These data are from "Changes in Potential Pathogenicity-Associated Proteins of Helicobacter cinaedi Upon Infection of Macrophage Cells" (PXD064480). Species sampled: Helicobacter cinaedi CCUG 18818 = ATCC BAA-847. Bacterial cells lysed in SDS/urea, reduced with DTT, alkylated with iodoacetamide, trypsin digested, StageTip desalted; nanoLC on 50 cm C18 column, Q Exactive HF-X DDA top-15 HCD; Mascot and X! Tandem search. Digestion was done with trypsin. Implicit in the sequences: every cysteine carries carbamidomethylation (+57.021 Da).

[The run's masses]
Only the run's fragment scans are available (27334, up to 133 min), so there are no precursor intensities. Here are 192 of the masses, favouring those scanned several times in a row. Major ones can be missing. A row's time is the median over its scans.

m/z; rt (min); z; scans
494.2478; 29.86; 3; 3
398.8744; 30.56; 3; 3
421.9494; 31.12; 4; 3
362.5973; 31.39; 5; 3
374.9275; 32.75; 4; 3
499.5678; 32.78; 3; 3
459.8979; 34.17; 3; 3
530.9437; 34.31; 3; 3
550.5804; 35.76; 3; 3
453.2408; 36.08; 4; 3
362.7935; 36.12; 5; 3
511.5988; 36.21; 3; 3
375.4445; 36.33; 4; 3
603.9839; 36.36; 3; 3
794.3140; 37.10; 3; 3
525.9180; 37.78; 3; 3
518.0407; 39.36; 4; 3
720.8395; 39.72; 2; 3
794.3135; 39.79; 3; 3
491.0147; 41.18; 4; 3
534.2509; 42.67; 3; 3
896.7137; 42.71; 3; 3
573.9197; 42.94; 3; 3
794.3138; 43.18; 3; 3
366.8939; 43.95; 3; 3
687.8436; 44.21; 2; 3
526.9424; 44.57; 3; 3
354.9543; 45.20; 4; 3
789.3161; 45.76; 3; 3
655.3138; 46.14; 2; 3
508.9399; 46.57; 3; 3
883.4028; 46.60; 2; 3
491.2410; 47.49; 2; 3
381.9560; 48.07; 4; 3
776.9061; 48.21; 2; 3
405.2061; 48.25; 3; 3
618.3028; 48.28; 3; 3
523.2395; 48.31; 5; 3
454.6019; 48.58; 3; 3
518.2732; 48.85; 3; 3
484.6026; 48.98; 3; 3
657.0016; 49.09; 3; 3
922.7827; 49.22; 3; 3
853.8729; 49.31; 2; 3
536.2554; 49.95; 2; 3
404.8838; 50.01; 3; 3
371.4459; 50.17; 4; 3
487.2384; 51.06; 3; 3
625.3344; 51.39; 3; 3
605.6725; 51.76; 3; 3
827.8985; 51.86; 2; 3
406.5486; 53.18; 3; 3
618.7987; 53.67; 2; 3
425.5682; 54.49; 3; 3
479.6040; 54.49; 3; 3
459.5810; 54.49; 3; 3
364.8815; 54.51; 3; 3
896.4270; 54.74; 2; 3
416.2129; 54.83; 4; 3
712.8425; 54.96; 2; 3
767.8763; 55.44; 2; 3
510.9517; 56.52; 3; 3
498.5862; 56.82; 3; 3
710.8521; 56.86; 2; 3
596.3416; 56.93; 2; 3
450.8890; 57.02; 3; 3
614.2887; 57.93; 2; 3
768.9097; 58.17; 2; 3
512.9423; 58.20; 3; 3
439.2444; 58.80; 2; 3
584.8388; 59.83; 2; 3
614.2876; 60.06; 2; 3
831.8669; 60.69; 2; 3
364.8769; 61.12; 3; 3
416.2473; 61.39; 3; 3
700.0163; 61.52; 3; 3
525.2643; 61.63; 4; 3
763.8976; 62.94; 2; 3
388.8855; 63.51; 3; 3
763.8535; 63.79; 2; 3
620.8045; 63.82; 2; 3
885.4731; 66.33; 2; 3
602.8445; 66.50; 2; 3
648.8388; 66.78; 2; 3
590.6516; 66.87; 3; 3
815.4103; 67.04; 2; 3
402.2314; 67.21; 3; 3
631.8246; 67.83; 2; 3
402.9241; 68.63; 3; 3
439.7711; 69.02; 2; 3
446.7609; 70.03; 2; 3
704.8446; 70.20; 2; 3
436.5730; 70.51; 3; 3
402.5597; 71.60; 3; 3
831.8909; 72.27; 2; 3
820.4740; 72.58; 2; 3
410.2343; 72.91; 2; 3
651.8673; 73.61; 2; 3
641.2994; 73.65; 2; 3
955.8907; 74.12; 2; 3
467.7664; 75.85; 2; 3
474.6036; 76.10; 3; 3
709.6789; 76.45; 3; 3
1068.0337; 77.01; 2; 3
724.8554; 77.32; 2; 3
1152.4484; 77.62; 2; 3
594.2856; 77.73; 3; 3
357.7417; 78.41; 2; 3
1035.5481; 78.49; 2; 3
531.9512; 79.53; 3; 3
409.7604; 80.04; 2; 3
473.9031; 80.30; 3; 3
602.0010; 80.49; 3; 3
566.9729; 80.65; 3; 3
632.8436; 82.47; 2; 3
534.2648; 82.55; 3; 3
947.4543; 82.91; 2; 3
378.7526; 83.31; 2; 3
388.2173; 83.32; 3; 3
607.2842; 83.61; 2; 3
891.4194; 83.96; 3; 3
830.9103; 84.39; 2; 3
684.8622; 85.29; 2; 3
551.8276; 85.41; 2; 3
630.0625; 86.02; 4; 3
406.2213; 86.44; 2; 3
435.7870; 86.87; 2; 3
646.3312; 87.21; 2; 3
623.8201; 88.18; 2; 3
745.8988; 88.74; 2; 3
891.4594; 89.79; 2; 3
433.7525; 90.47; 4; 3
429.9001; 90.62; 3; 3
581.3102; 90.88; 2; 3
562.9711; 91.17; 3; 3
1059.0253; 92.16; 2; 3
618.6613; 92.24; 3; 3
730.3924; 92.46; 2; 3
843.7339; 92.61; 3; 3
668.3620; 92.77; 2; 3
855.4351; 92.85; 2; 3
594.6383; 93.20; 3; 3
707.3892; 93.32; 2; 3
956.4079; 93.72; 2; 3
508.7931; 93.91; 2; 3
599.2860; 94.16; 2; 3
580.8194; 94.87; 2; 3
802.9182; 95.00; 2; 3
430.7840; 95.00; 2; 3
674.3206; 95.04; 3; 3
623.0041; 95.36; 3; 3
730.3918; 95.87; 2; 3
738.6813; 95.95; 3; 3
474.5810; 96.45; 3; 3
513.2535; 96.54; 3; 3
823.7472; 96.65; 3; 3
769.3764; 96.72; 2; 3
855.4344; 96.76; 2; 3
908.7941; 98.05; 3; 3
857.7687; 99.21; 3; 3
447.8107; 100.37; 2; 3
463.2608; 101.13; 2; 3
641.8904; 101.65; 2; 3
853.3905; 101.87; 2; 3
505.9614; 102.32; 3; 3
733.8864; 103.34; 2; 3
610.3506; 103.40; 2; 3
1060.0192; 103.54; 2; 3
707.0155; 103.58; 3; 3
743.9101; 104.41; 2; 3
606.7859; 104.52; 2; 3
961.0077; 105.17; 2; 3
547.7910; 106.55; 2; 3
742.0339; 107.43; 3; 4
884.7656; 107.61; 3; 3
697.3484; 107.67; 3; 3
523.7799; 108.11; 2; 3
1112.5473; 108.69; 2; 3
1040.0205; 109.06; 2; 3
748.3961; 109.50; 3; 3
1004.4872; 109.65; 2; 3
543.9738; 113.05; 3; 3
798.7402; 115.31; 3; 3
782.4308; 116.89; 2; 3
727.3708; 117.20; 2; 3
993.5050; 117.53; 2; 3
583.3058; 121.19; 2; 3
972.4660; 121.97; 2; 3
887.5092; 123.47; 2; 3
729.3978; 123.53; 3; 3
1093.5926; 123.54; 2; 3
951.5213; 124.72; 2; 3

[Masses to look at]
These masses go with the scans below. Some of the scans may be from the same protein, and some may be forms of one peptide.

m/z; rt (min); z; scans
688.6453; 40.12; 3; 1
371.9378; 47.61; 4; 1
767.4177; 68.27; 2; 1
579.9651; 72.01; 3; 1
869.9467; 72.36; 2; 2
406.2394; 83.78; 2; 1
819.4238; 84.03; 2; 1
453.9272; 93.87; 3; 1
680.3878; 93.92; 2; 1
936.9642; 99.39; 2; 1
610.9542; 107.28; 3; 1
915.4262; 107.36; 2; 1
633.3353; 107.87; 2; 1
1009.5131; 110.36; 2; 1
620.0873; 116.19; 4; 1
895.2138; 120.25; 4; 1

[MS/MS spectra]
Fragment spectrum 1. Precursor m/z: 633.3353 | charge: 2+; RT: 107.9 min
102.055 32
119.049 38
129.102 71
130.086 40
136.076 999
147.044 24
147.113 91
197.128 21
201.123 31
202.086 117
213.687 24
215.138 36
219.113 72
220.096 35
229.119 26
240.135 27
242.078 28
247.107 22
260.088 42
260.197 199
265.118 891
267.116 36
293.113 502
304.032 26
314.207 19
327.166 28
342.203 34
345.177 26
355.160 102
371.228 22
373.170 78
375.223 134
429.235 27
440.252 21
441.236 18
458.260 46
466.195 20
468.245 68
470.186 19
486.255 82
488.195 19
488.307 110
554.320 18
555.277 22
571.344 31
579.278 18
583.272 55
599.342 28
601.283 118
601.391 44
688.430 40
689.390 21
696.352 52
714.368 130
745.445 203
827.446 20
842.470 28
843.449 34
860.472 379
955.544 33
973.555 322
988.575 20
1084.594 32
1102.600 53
Assignment: none found

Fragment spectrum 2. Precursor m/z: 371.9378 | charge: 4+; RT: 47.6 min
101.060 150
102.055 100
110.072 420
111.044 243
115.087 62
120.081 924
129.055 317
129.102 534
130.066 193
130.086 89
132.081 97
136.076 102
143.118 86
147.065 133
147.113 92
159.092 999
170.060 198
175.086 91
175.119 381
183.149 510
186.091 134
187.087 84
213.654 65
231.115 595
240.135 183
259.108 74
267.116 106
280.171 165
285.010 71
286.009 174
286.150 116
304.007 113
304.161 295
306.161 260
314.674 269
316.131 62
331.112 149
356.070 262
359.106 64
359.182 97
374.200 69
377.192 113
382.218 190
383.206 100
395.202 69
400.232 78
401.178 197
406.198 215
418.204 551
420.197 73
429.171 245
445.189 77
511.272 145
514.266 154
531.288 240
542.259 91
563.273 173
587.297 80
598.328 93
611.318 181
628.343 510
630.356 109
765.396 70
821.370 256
Assignment: EFWEKHPINER
Confidence: near certain, 99%
Protein: Putative tRNA (cytidine(34)-2'-O)-methyltransferase (HCBAA847_1781, A0AAI8MPH8)
Peaks accounted for: 175.119 [y1] | 304.161 [y2] | 418.204 [y3] | 531.288 [y4] | 628.343 [y5] | 314.674 [y5^2] | 765.396 [y6] | 383.206 [y6^2] | 286.150 [y2-H2O] | 401.178 [y3-NH3] | 514.266 [y4-NH3] | 611.318 [y5-NH3] | 306.161 [y5-NH3^2] | 374.200 [y6-H2O^2] | 259.108 [b2-H2O] | 445.189 [b3-H2O] | 420.197 [b6-H2O^2] | 102.055 [a1] | 316.131 [WE internal] | 377.192 [EKH-H2O internal] | 395.202 [EKH internal] | 110.072 [imm(H)] | 120.081 [imm(F)] | 159.092 [imm(W)]

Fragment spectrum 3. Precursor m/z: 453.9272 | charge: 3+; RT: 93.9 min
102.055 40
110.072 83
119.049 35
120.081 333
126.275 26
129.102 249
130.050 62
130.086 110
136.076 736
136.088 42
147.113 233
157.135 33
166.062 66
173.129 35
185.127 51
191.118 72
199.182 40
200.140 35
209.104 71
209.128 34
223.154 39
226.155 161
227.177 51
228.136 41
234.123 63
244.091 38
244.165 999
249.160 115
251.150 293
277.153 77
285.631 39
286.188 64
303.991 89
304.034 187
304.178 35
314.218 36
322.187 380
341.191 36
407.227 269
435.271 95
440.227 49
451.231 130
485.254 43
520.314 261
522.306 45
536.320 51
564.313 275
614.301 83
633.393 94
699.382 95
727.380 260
Assignment: IHALEYILYPK
Confidence: near certain, 99%
Protein: Phosphoribosylglycinamide formyltransferase (purN, A0AAI8MNT9)
Peaks accounted for: 147.113 [y1] | 244.165 [y2] | 407.227 [y3] | 520.314 [y4] | 633.393 [y5] | 251.150 [b2] | 322.187 [b3] | 435.271 [b4] | 564.313 [b5] | 727.380 [b6] | 129.102 [y1-H2O] | 130.086 [y1-NH3] | 226.155 [y2-H2O] | 304.178 [b3-H2O] | 223.154 [a2] | 536.320 [a5] | 699.382 [a6] | 185.127 [AL internal] | 199.182 [IL-CO internal] | 209.104 [HA internal] | 227.177 [IL internal] | 249.160 [YI-CO internal] | 277.153 [YI internal] | 451.231 [HALE internal] | 102.055 [imm(E)] | 110.072 [imm(H)] | 136.076 [imm(Y)]

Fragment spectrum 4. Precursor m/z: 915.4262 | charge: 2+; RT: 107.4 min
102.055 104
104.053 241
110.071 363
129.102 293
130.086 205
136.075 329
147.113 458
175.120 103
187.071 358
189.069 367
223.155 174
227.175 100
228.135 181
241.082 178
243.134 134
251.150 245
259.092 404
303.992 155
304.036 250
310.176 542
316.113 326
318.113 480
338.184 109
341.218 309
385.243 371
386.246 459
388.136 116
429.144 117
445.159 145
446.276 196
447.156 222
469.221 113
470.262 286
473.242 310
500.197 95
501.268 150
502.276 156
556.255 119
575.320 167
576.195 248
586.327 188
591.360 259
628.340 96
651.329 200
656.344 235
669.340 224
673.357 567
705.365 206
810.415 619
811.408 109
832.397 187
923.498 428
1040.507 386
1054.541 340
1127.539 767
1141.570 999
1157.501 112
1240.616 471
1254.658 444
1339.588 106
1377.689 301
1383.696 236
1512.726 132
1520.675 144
Assignment: MGEEELSMLHSLYYK
Confidence: near certain, 99%
Protein: Formate dehydrogenase gamma subunit (fdhC, A0AAI8MLM8)
Peaks accounted for: 147.113 [y1] | 310.176 [y2] | 473.242 [y3] | 586.327 [y4] | 673.357 [y5] | 810.415 [y6] | 923.498 [y7] | 1054.541 [y8] | 1141.570 [y9] | 1254.658 [y10] | 1383.696 [y11] | 1512.726 [y12] | 189.069 [b2] | 318.113 [b3] | 447.156 [b4] | 576.195 [b5] | 1157.501 [b10] | 1520.675 [b13] | 129.102 [y1-H2O] | 130.086 [y1-NH3] | 429.144 [b4-H2O] | 1339.588 [b12-H2O] | 187.071 [GE internal] | 223.155 [LH-CO internal] | 241.082 [EE-H2O internal] | 243.134 [EL internal] | 251.150 [LH internal] | 259.092 [EE internal] | 316.113 [GEE internal] | 338.184 [LHS internal] | 388.136 [EEE internal] | 445.159 [GEEE internal] | 469.221 [SMLH internal] | 102.055 [imm(E)] | 104.053 [imm(M)] | 110.071 [imm(H)] | 136.075 [imm(Y)]
Probable co-eluting peptide: LLNLHISPYEIEYAR [z=2] - 175.120 [y1] | 227.175 [b2] | 341.218 [b3] | 591.360 [b5] | 1040.507 [y8] | 1127.539 [y9] | 1240.616 [y10] | 1377.689 [y11]

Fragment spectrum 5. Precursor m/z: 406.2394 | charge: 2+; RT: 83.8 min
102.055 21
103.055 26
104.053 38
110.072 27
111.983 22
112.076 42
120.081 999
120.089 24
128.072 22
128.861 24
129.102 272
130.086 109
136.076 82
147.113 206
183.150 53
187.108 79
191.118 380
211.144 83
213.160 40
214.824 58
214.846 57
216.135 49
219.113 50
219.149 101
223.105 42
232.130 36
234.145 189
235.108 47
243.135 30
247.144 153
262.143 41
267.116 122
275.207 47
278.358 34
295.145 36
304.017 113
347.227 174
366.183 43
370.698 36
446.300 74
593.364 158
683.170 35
Assignment: AFFVLSK
Confidence: near certain, 99%
Protein: Periplasmic protein (HCCG_02318, A0ABN0BDZ8)
Peaks accounted for: 147.113 [y1] | 234.145 [y2] | 347.227 [y3] | 446.300 [y4] | 593.364 [y5] | 219.113 [b2] | 366.183 [b3] | 129.102 [y1-H2O] | 130.086 [y1-NH3] | 216.135 [y2-H2O] | 191.118 [a2] | 213.160 [VL internal] | 219.149 [FV-CO internal] | 247.144 [FV internal] | 295.145 [FF internal] | 120.081 [imm(F)]

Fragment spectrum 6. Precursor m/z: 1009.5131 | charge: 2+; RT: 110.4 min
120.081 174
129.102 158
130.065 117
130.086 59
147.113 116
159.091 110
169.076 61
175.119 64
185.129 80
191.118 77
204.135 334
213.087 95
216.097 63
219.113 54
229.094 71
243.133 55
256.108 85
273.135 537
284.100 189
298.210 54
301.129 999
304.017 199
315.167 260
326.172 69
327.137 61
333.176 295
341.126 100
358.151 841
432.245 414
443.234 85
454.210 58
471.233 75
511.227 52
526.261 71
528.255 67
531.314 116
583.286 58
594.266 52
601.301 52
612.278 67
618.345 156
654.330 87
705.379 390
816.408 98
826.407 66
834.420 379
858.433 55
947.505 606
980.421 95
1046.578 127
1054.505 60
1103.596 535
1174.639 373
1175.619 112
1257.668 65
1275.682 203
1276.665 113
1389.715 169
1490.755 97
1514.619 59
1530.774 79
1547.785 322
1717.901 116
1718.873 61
Assignment: NWGLGTNTAGVIESSVVEGK
Confidence: near certain, 99%
Protein: Formate dehydrogenase gamma subunit (fdhC, A0AAI8MLM8)
Peaks accounted for: 147.113 [y1] | 204.135 [y2] | 333.176 [y3] | 432.245 [y4] | 531.314 [y5] | 618.345 [y6] | 705.379 [y7] | 834.420 [y8] | 947.505 [y9] | 1046.578 [y10] | 1103.596 [y11] | 1174.639 [y12] | 1275.682 [y13] | 1389.715 [y14] | 1490.755 [y15] | 1547.785 [y16] | 1717.901 [y18] | 301.129 [b2] | 358.151 [b3] | 471.233 [b4] | 528.255 [b5] | 129.102 [y1-H2O] | 130.086 [y1-NH3] | 315.167 [y3-H2O] | 816.408 [y8-H2O] | 1257.668 [y13-H2O] | 1530.774 [y16-NH3] | 284.100 [b2-NH3] | 341.126 [b3-NH3] | 454.210 [b4-NH3] | 511.227 [b5-NH3] | 612.278 [b6-NH3] | 1054.505 [b11-NH3] | 273.135 [a2] | 216.097 [TN internal] | 243.133 [IE internal] | 159.091 [imm(W)]

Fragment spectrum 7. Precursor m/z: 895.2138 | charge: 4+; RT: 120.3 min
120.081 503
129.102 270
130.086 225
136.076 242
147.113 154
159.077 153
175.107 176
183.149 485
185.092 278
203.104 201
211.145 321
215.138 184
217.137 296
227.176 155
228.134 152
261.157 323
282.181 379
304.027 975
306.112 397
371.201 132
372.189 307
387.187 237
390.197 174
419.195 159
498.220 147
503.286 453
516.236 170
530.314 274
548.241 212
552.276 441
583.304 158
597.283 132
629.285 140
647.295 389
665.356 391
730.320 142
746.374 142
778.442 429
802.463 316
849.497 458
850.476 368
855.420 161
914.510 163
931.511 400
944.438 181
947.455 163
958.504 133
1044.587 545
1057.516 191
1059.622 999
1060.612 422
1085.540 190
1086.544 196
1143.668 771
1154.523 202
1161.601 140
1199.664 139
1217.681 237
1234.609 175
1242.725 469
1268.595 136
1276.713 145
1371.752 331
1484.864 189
Assignment: no confident match

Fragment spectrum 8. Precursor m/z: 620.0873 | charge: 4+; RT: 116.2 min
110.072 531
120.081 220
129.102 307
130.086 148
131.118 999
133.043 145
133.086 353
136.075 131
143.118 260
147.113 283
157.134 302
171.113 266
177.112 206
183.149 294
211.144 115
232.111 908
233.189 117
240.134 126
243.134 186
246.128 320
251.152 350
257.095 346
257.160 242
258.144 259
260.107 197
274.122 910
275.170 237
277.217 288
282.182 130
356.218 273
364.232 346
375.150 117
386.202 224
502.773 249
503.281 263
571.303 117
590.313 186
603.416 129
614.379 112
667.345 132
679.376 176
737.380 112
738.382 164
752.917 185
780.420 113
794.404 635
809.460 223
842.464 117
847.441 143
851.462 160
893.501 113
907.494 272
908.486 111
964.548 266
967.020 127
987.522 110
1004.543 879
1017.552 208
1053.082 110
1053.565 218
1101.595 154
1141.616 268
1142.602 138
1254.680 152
Assignment: LCVATDSILHLIHPLGFSVEQK
Confidence: near certain, 99%
Protein: Putative tRNA (cytidine(34)-2'-O)-methyltransferase (HCBAA847_1781, A0AAI8MPH8)
Peaks accounted for: 147.113 [y1] | 275.170 [y2] | 503.281 [y4] | 590.313 [y5] | 737.380 [y6] | 794.404 [y7] | 907.494 [y8] | 1004.543 [y9] | 502.773 [y9^2] | 571.303 [y10^2] | 1254.680 [y11] | 752.917 [y13^2] | 809.460 [y14^2] | 967.020 [y17^2] | 1017.552 [y18^2] | 1053.082 [y19^2] | 274.122 [b2] | 842.464 [b15^2] | 129.102 [y1-H2O] | 130.086 [y1-NH3] | 257.160 [y2-H2O] | 258.144 [y2-NH3] | 386.202 [y3-H2O] | 987.522 [y9-NH3] | 246.128 [a2] | 143.118 [VA-CO internal] | 171.113 [VA internal] | 183.149 [PL-CO internal] | 211.144 [PL internal] | 232.111 [CV-CO internal] | 251.152 [LH internal] | 260.107 [CV internal] | 364.232 [ILH internal] | 375.150 [ATDS internal] | 110.072 [imm(H)] | 120.081 [imm(F)] | 133.043 [imm(C(cam))]

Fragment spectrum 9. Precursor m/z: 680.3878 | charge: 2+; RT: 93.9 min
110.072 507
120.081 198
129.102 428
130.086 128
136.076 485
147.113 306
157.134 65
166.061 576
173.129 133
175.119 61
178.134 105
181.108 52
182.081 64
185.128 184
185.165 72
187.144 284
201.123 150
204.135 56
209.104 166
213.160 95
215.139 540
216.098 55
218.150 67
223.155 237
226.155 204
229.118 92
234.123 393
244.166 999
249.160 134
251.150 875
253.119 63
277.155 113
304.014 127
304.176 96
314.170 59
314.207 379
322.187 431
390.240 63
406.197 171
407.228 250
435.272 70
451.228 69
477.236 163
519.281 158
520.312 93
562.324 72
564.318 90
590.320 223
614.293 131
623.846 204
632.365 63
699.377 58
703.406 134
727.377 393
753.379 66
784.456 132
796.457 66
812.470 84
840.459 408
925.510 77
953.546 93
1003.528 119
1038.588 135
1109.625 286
Same neutral mass as scan 3, at another charge and at about the same time. Shared peaks include scan 3's b3, b4, b5, b6, y1, y2, y3 and y4.
Assignment: IHALEYILYPK
Confidence: near certain, 99%
Protein: Phosphoribosylglycinamide formyltransferase (purN, A0AAI8MNT9)
Peaks accounted for: 147.113 [y1] | 244.166 [y2] | 407.228 [y3] | 520.312 [y4] | 796.457 [y6] | 925.510 [y7] | 1038.588 [y8] | 1109.625 [y9] | 623.846 [y10^2] | 251.150 [b2] | 322.187 [b3] | 435.272 [b4] | 564.318 [b5] | 727.377 [b6] | 840.459 [b7] | 953.546 [b8] | 129.102 [y1-H2O] | 130.086 [y1-NH3] | 226.155 [y2-H2O] | 304.176 [b3-H2O] | 223.155 [a2] | 699.377 [a6] | 812.470 [a7] | 157.134 [AL-CO internal] | 181.108 [HA-CO internal] | 185.128 [AL internal] | 209.104 [HA internal] | 249.160 [YI-CO internal] | 277.155 [YI internal] | 314.170 [ALE internal] | 390.240 [YIL internal] | 406.197 [LEY internal] | 451.228 [HALE internal] | 477.236 [ALEY internal] | 519.281 [LEYI internal] | 110.072 [imm(H)] | 136.076 [imm(Y)]

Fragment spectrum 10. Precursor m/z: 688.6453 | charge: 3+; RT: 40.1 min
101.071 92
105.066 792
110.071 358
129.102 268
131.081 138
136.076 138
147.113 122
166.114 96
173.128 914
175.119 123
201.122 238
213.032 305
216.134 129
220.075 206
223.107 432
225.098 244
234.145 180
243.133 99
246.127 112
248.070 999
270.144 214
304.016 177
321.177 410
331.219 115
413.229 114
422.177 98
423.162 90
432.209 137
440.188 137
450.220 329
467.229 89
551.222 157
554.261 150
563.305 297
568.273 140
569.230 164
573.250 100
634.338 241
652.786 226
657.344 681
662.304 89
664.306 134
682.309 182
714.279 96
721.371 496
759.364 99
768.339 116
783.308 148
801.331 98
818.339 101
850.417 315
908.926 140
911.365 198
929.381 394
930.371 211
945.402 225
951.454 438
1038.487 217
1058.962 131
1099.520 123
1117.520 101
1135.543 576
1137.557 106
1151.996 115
Assignment: SCIESHSQPSTESAIESSK
Confidence: near certain, 99%
Protein: Phosphoribosylglycinamide formyltransferase (purN, A0AAI8MNT9)
Peaks accounted for: 147.113 [y1] | 234.145 [y2] | 321.177 [y3] | 450.220 [y4] | 563.305 [y5] | 634.338 [y6] | 721.371 [y7] | 850.417 [y8] | 951.454 [y9] | 1038.487 [y10] | 1135.543 [y11] | 568.273 [y11^2] | 908.926 [y17^2] | 248.070 [b2] | 714.279 [b6] | 801.331 [b7] | 929.381 [b8] | 129.102 [y1-H2O] | 216.134 [y2-H2O] | 432.209 [y4-H2O] | 467.229 [y9-H2O^2] | 1117.520 [y11-H2O] | 783.308 [b7-H2O] | 911.365 [b8-H2O] | 220.075 [a2] | 225.098 [SH internal] | 243.133 [IE internal] | 440.188 [SHSQ internal] | 573.250 [PSTESA internal] | 101.071 [imm(Q)] | 110.071 [imm(H)]

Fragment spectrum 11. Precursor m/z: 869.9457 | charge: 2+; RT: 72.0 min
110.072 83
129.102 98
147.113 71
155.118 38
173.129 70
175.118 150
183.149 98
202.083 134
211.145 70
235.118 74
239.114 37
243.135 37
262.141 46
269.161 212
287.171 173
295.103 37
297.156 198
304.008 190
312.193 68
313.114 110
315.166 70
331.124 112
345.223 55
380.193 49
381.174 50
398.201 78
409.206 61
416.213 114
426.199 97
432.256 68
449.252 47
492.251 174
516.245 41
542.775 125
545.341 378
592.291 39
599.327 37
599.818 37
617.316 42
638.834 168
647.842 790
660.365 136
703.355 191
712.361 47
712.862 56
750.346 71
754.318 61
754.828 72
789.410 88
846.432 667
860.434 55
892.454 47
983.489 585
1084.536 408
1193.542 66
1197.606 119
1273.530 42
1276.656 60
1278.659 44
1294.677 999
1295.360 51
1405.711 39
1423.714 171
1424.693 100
Assignment: GGSIEPLTHGEDISGIR picked at isotope +1
Confidence: near certain, 99%
Protein: Formate dehydrogenase gamma subunit (fdhC, A0AAI8MLM8)
Peaks accounted for: 175.118 [y1] | 345.223 [y3] | 432.256 [y4] | 545.341 [y5] | 660.365 [y6] | 789.410 [y7] | 846.432 [y8] | 983.489 [y9] | 492.251 [y9^2] | 1084.536 [y10] | 542.775 [y10^2] | 1294.677 [y12] | 647.842 [y12^2] | 1423.714 [y13] | 712.361 [y13^2] | 202.083 [b3] | 315.166 [b4] | 892.454 [b9] | 1193.542 [b12] | 1276.656 [y12-H2O] | 638.834 [y12-H2O^2] | 1405.711 [y13-H2O] | 703.355 [y13-H2O^2] | 297.156 [b4-H2O] | 426.199 [b5-H2O] | 287.171 [a4] | 860.434 [precursor-H2O^2] | 183.149 [PL-CO internal] | 211.145 [PL internal] | 239.114 [TH internal] | 243.135 [IE internal] | 312.193 [PLT internal] | 449.252 [PLTH internal] | 110.072 [imm(H)] | 712.862 [y13^2 isotope]

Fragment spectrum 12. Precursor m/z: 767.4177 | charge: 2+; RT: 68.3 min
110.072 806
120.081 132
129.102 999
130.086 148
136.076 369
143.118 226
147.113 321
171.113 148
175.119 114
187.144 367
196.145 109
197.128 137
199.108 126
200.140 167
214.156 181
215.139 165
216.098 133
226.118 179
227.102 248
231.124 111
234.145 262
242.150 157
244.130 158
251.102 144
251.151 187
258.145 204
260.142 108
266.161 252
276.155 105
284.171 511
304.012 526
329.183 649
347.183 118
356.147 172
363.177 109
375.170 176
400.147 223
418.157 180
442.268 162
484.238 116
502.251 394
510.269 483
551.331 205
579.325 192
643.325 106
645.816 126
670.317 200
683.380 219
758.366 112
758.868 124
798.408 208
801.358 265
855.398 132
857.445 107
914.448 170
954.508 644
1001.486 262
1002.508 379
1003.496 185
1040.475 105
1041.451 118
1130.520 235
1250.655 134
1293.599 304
Assignment: TINIHPSFLPEHK picked at isotope +1
Confidence: near certain, 99%
Protein: Phosphoribosylglycinamide formyltransferase (purN, A0AAI8MNT9)
Peaks accounted for: 147.113 [y1] | 284.171 [y2] | 510.269 [y4] | 857.445 [y7] | 954.508 [y8] | 215.139 [b2] | 329.183 [b3] | 442.268 [b4] | 579.325 [b5] | 129.102 [y1-H2O] | 130.086 [y1-NH3] | 266.161 [y2-H2O] | 197.128 [b2-H2O] | 187.144 [a2] | 551.331 [a5] | 110.072 [imm(H)] | 120.081 [imm(F)]

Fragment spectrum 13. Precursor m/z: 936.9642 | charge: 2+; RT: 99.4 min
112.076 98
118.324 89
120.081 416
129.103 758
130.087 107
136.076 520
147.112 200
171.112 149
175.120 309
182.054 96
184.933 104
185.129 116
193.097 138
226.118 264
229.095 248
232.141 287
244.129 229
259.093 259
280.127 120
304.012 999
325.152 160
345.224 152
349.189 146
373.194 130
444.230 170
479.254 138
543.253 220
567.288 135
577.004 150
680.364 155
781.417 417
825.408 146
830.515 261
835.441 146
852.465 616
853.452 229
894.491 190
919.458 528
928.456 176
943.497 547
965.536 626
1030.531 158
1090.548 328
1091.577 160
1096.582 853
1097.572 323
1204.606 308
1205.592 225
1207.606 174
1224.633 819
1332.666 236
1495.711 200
Assignment: EEFDKQMIATLQTYR
Confidence: near certain, 99%
Protein: Phosphoribosylglycinamide formyltransferase (purN, A0AAI8MNT9)
Peaks accounted for: 175.120 [y1] | 567.288 [y4] | 680.364 [y5] | 781.417 [y6] | 852.465 [y7] | 965.536 [y8] | 1096.582 [y9] | 1224.633 [y10] | 259.093 [b2] | 835.441 [y7-NH3] | 1207.606 [y10-NH3] | 928.456 [precursor-NH3^2] | 444.230 [QMIA internal] | 120.081 [imm(F)] | 136.076 [imm(Y)]

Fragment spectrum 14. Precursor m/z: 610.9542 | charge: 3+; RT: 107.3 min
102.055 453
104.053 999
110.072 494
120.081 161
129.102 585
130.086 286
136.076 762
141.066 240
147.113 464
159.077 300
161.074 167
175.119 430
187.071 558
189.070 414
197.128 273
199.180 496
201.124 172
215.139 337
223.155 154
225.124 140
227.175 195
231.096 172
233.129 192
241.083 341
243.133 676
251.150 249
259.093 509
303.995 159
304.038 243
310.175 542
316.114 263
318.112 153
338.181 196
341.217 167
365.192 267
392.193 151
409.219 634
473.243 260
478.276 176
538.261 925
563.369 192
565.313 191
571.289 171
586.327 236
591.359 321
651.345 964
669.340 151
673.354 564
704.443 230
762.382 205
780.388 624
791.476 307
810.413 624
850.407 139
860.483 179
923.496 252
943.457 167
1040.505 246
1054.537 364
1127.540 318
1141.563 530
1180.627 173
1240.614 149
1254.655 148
Assignment: MGEEELSMLHSLYYK picked at isotope +1
Confidence: near certain, 99%
Protein: Formate dehydrogenase gamma subunit (fdhC, A0AAI8MLM8)
Peaks accounted for: 147.113 [y1] | 310.175 [y2] | 473.243 [y3] | 586.327 [y4] | 673.354 [y5] | 810.413 [y6] | 923.496 [y7] | 1054.537 [y8] | 1141.563 [y9] | 571.289 [y9^2] | 1254.655 [y10] | 189.070 [b2] | 318.112 [b3] | 129.102 [y1-H2O] | 130.086 [y1-NH3] | 161.074 [a2] | 316.114 [GEE internal] | 338.181 [LHS internal] | 102.055 [imm(E)] | 104.053 [imm(M)] | 110.072 [imm(H)] | 136.076 [imm(Y)]

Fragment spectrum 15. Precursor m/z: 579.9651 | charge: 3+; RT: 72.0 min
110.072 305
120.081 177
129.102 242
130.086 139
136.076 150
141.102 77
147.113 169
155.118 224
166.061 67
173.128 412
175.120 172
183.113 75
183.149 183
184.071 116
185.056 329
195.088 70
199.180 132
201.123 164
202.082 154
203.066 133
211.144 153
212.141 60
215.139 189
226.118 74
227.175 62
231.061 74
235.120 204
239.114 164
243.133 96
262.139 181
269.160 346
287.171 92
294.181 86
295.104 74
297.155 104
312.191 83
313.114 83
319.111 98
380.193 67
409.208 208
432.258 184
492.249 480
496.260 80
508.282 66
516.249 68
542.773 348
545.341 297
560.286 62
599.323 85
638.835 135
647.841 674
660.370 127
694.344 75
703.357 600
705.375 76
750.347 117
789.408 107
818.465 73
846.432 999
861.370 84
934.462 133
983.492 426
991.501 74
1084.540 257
Assignment: GGSIEPLTHGEDISGIR
Confidence: near certain, 99%
Protein: Formate dehydrogenase gamma subunit (fdhC, A0AAI8MLM8)
Peaks accounted for: 175.120 [y1] | 432.258 [y4] | 545.341 [y5] | 660.370 [y6] | 789.408 [y7] | 846.432 [y8] | 983.492 [y9] | 492.249 [y9^2] | 1084.540 [y10] | 542.773 [y10^2] | 647.841 [y12^2] | 202.082 [b3] | 638.835 [y12-H2O^2] | 703.357 [y13-H2O^2] | 184.071 [b3-H2O] | 297.155 [b4-H2O] | 173.128 [SI-CO internal] | 183.113 [SI-H2O internal] | 183.149 [PL-CO internal] | 195.088 [HG internal] | 201.123 [SI internal] | 211.144 [PL internal] | 215.139 [LT internal] | 239.114 [TH internal] | 243.133 [IE internal] | 294.181 [PLT-H2O internal] | 312.191 [PLT internal] | 110.072 [imm(H)]

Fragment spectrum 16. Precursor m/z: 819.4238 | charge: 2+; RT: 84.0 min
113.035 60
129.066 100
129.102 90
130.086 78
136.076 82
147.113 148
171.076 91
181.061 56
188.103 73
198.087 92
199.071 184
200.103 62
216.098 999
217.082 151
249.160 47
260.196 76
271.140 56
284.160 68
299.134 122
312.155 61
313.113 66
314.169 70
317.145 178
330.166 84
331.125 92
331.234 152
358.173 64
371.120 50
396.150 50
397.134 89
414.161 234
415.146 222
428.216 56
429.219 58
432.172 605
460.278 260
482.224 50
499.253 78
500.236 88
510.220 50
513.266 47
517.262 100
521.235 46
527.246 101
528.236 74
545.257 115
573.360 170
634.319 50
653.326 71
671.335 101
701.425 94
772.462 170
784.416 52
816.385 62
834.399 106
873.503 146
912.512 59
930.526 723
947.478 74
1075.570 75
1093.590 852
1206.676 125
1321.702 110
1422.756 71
Assignment: TNTDIYGTAQIEAIK
Confidence: near certain, 99%
Protein: Formate dehydrogenase gamma subunit (fdhC, A0AAI8MLM8)
Peaks accounted for: 147.113 [y1] | 260.196 [y2] | 331.234 [y3] | 460.278 [y4] | 573.360 [y5] | 701.425 [y6] | 772.462 [y7] | 873.503 [y8] | 930.526 [y9] | 1093.590 [y10] | 1206.676 [y11] | 1321.702 [y12] | 1422.756 [y13] | 216.098 [b2] | 317.145 [b3] | 432.172 [b4] | 545.257 [b5] | 129.102 [y1-H2O] | 130.086 [y1-NH3] | 912.512 [y9-H2O] | 1075.570 [y10-H2O] | 198.087 [b2-H2O] | 199.071 [b2-NH3] | 299.134 [b3-H2O] | 414.161 [b4-H2O] | 415.146 [b4-NH3] | 527.246 [b5-H2O] | 188.103 [a2] | 517.262 [a5] | 200.103 [AQ internal] | 217.082 [TD internal] | 312.155 [TDI-H2O internal] | 313.113 [NTD-H2O internal] | 314.169 [IEA internal] | 330.166 [TDI internal] | 331.125 [NTD internal] | 358.173 [GTAQ internal] | 136.076 [imm(Y)]

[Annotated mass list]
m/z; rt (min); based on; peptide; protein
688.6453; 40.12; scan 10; SCIESHSQPSTESAIESSK; purN
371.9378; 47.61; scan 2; EFWEKHPINER; Putative tRNA (cytidine(34)-2'-O)-methyltransferase (A0AAI8MPH8)
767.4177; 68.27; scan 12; TINIHPSFLPEHK picked at isotope +1; purN
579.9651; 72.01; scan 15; GGSIEPLTHGEDISGIR; fdhC
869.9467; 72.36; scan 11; GGSIEPLTHGEDISGIR picked at isotope +1; fdhC
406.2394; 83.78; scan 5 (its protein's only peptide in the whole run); AFFVLSK; Periplasmic protein (A0ABN0BDZ8) (rests on one peptide)
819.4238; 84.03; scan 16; TNTDIYGTAQIEAIK; fdhC
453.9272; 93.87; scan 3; IHALEYILYPK; purN
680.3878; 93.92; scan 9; IHALEYILYPK; purN
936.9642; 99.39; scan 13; EEFDKQMIATLQTYR; purN
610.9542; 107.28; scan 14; MGEEELSMLHSLYYK picked at isotope +1; fdhC
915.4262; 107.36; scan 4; MGEEELSMLHSLYYK; fdhC
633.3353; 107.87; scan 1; not assigned; -
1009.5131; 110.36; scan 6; NWGLGTNTAGVIESSVVEGK; fdhC
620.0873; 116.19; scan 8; LCVATDSILHLIHPLGFSVEQK; Putative tRNA (cytidine(34)-2'-O)-methyltransferase (A0AAI8MPH8)
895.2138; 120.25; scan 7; not assigned; -

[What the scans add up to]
- Scans 2 and 8: 2 peptides of Putative tRNA (cytidine(34)-2'-O)-methyltransferase (HCBAA847_1781, A0AAI8MPH8). These scans cover residues 23-44 and 67-77 of its 156 residues.
- Scans 3, 9, 10, 12 and 13: 4 peptides of Phosphoribosylglycinamide formyltransferase (purN, A0AAI8MNT9). These scans cover residues 76-90, 113-125, 178-188 and 205-223 of its 226 residues.
- Scans 4, 6, 11, 14, 15 and 16: 4 peptides of Formate dehydrogenase gamma subunit (fdhC, A0AAI8MLM8). These scans cover residues 38-89 and 313-327 of its 342 residues.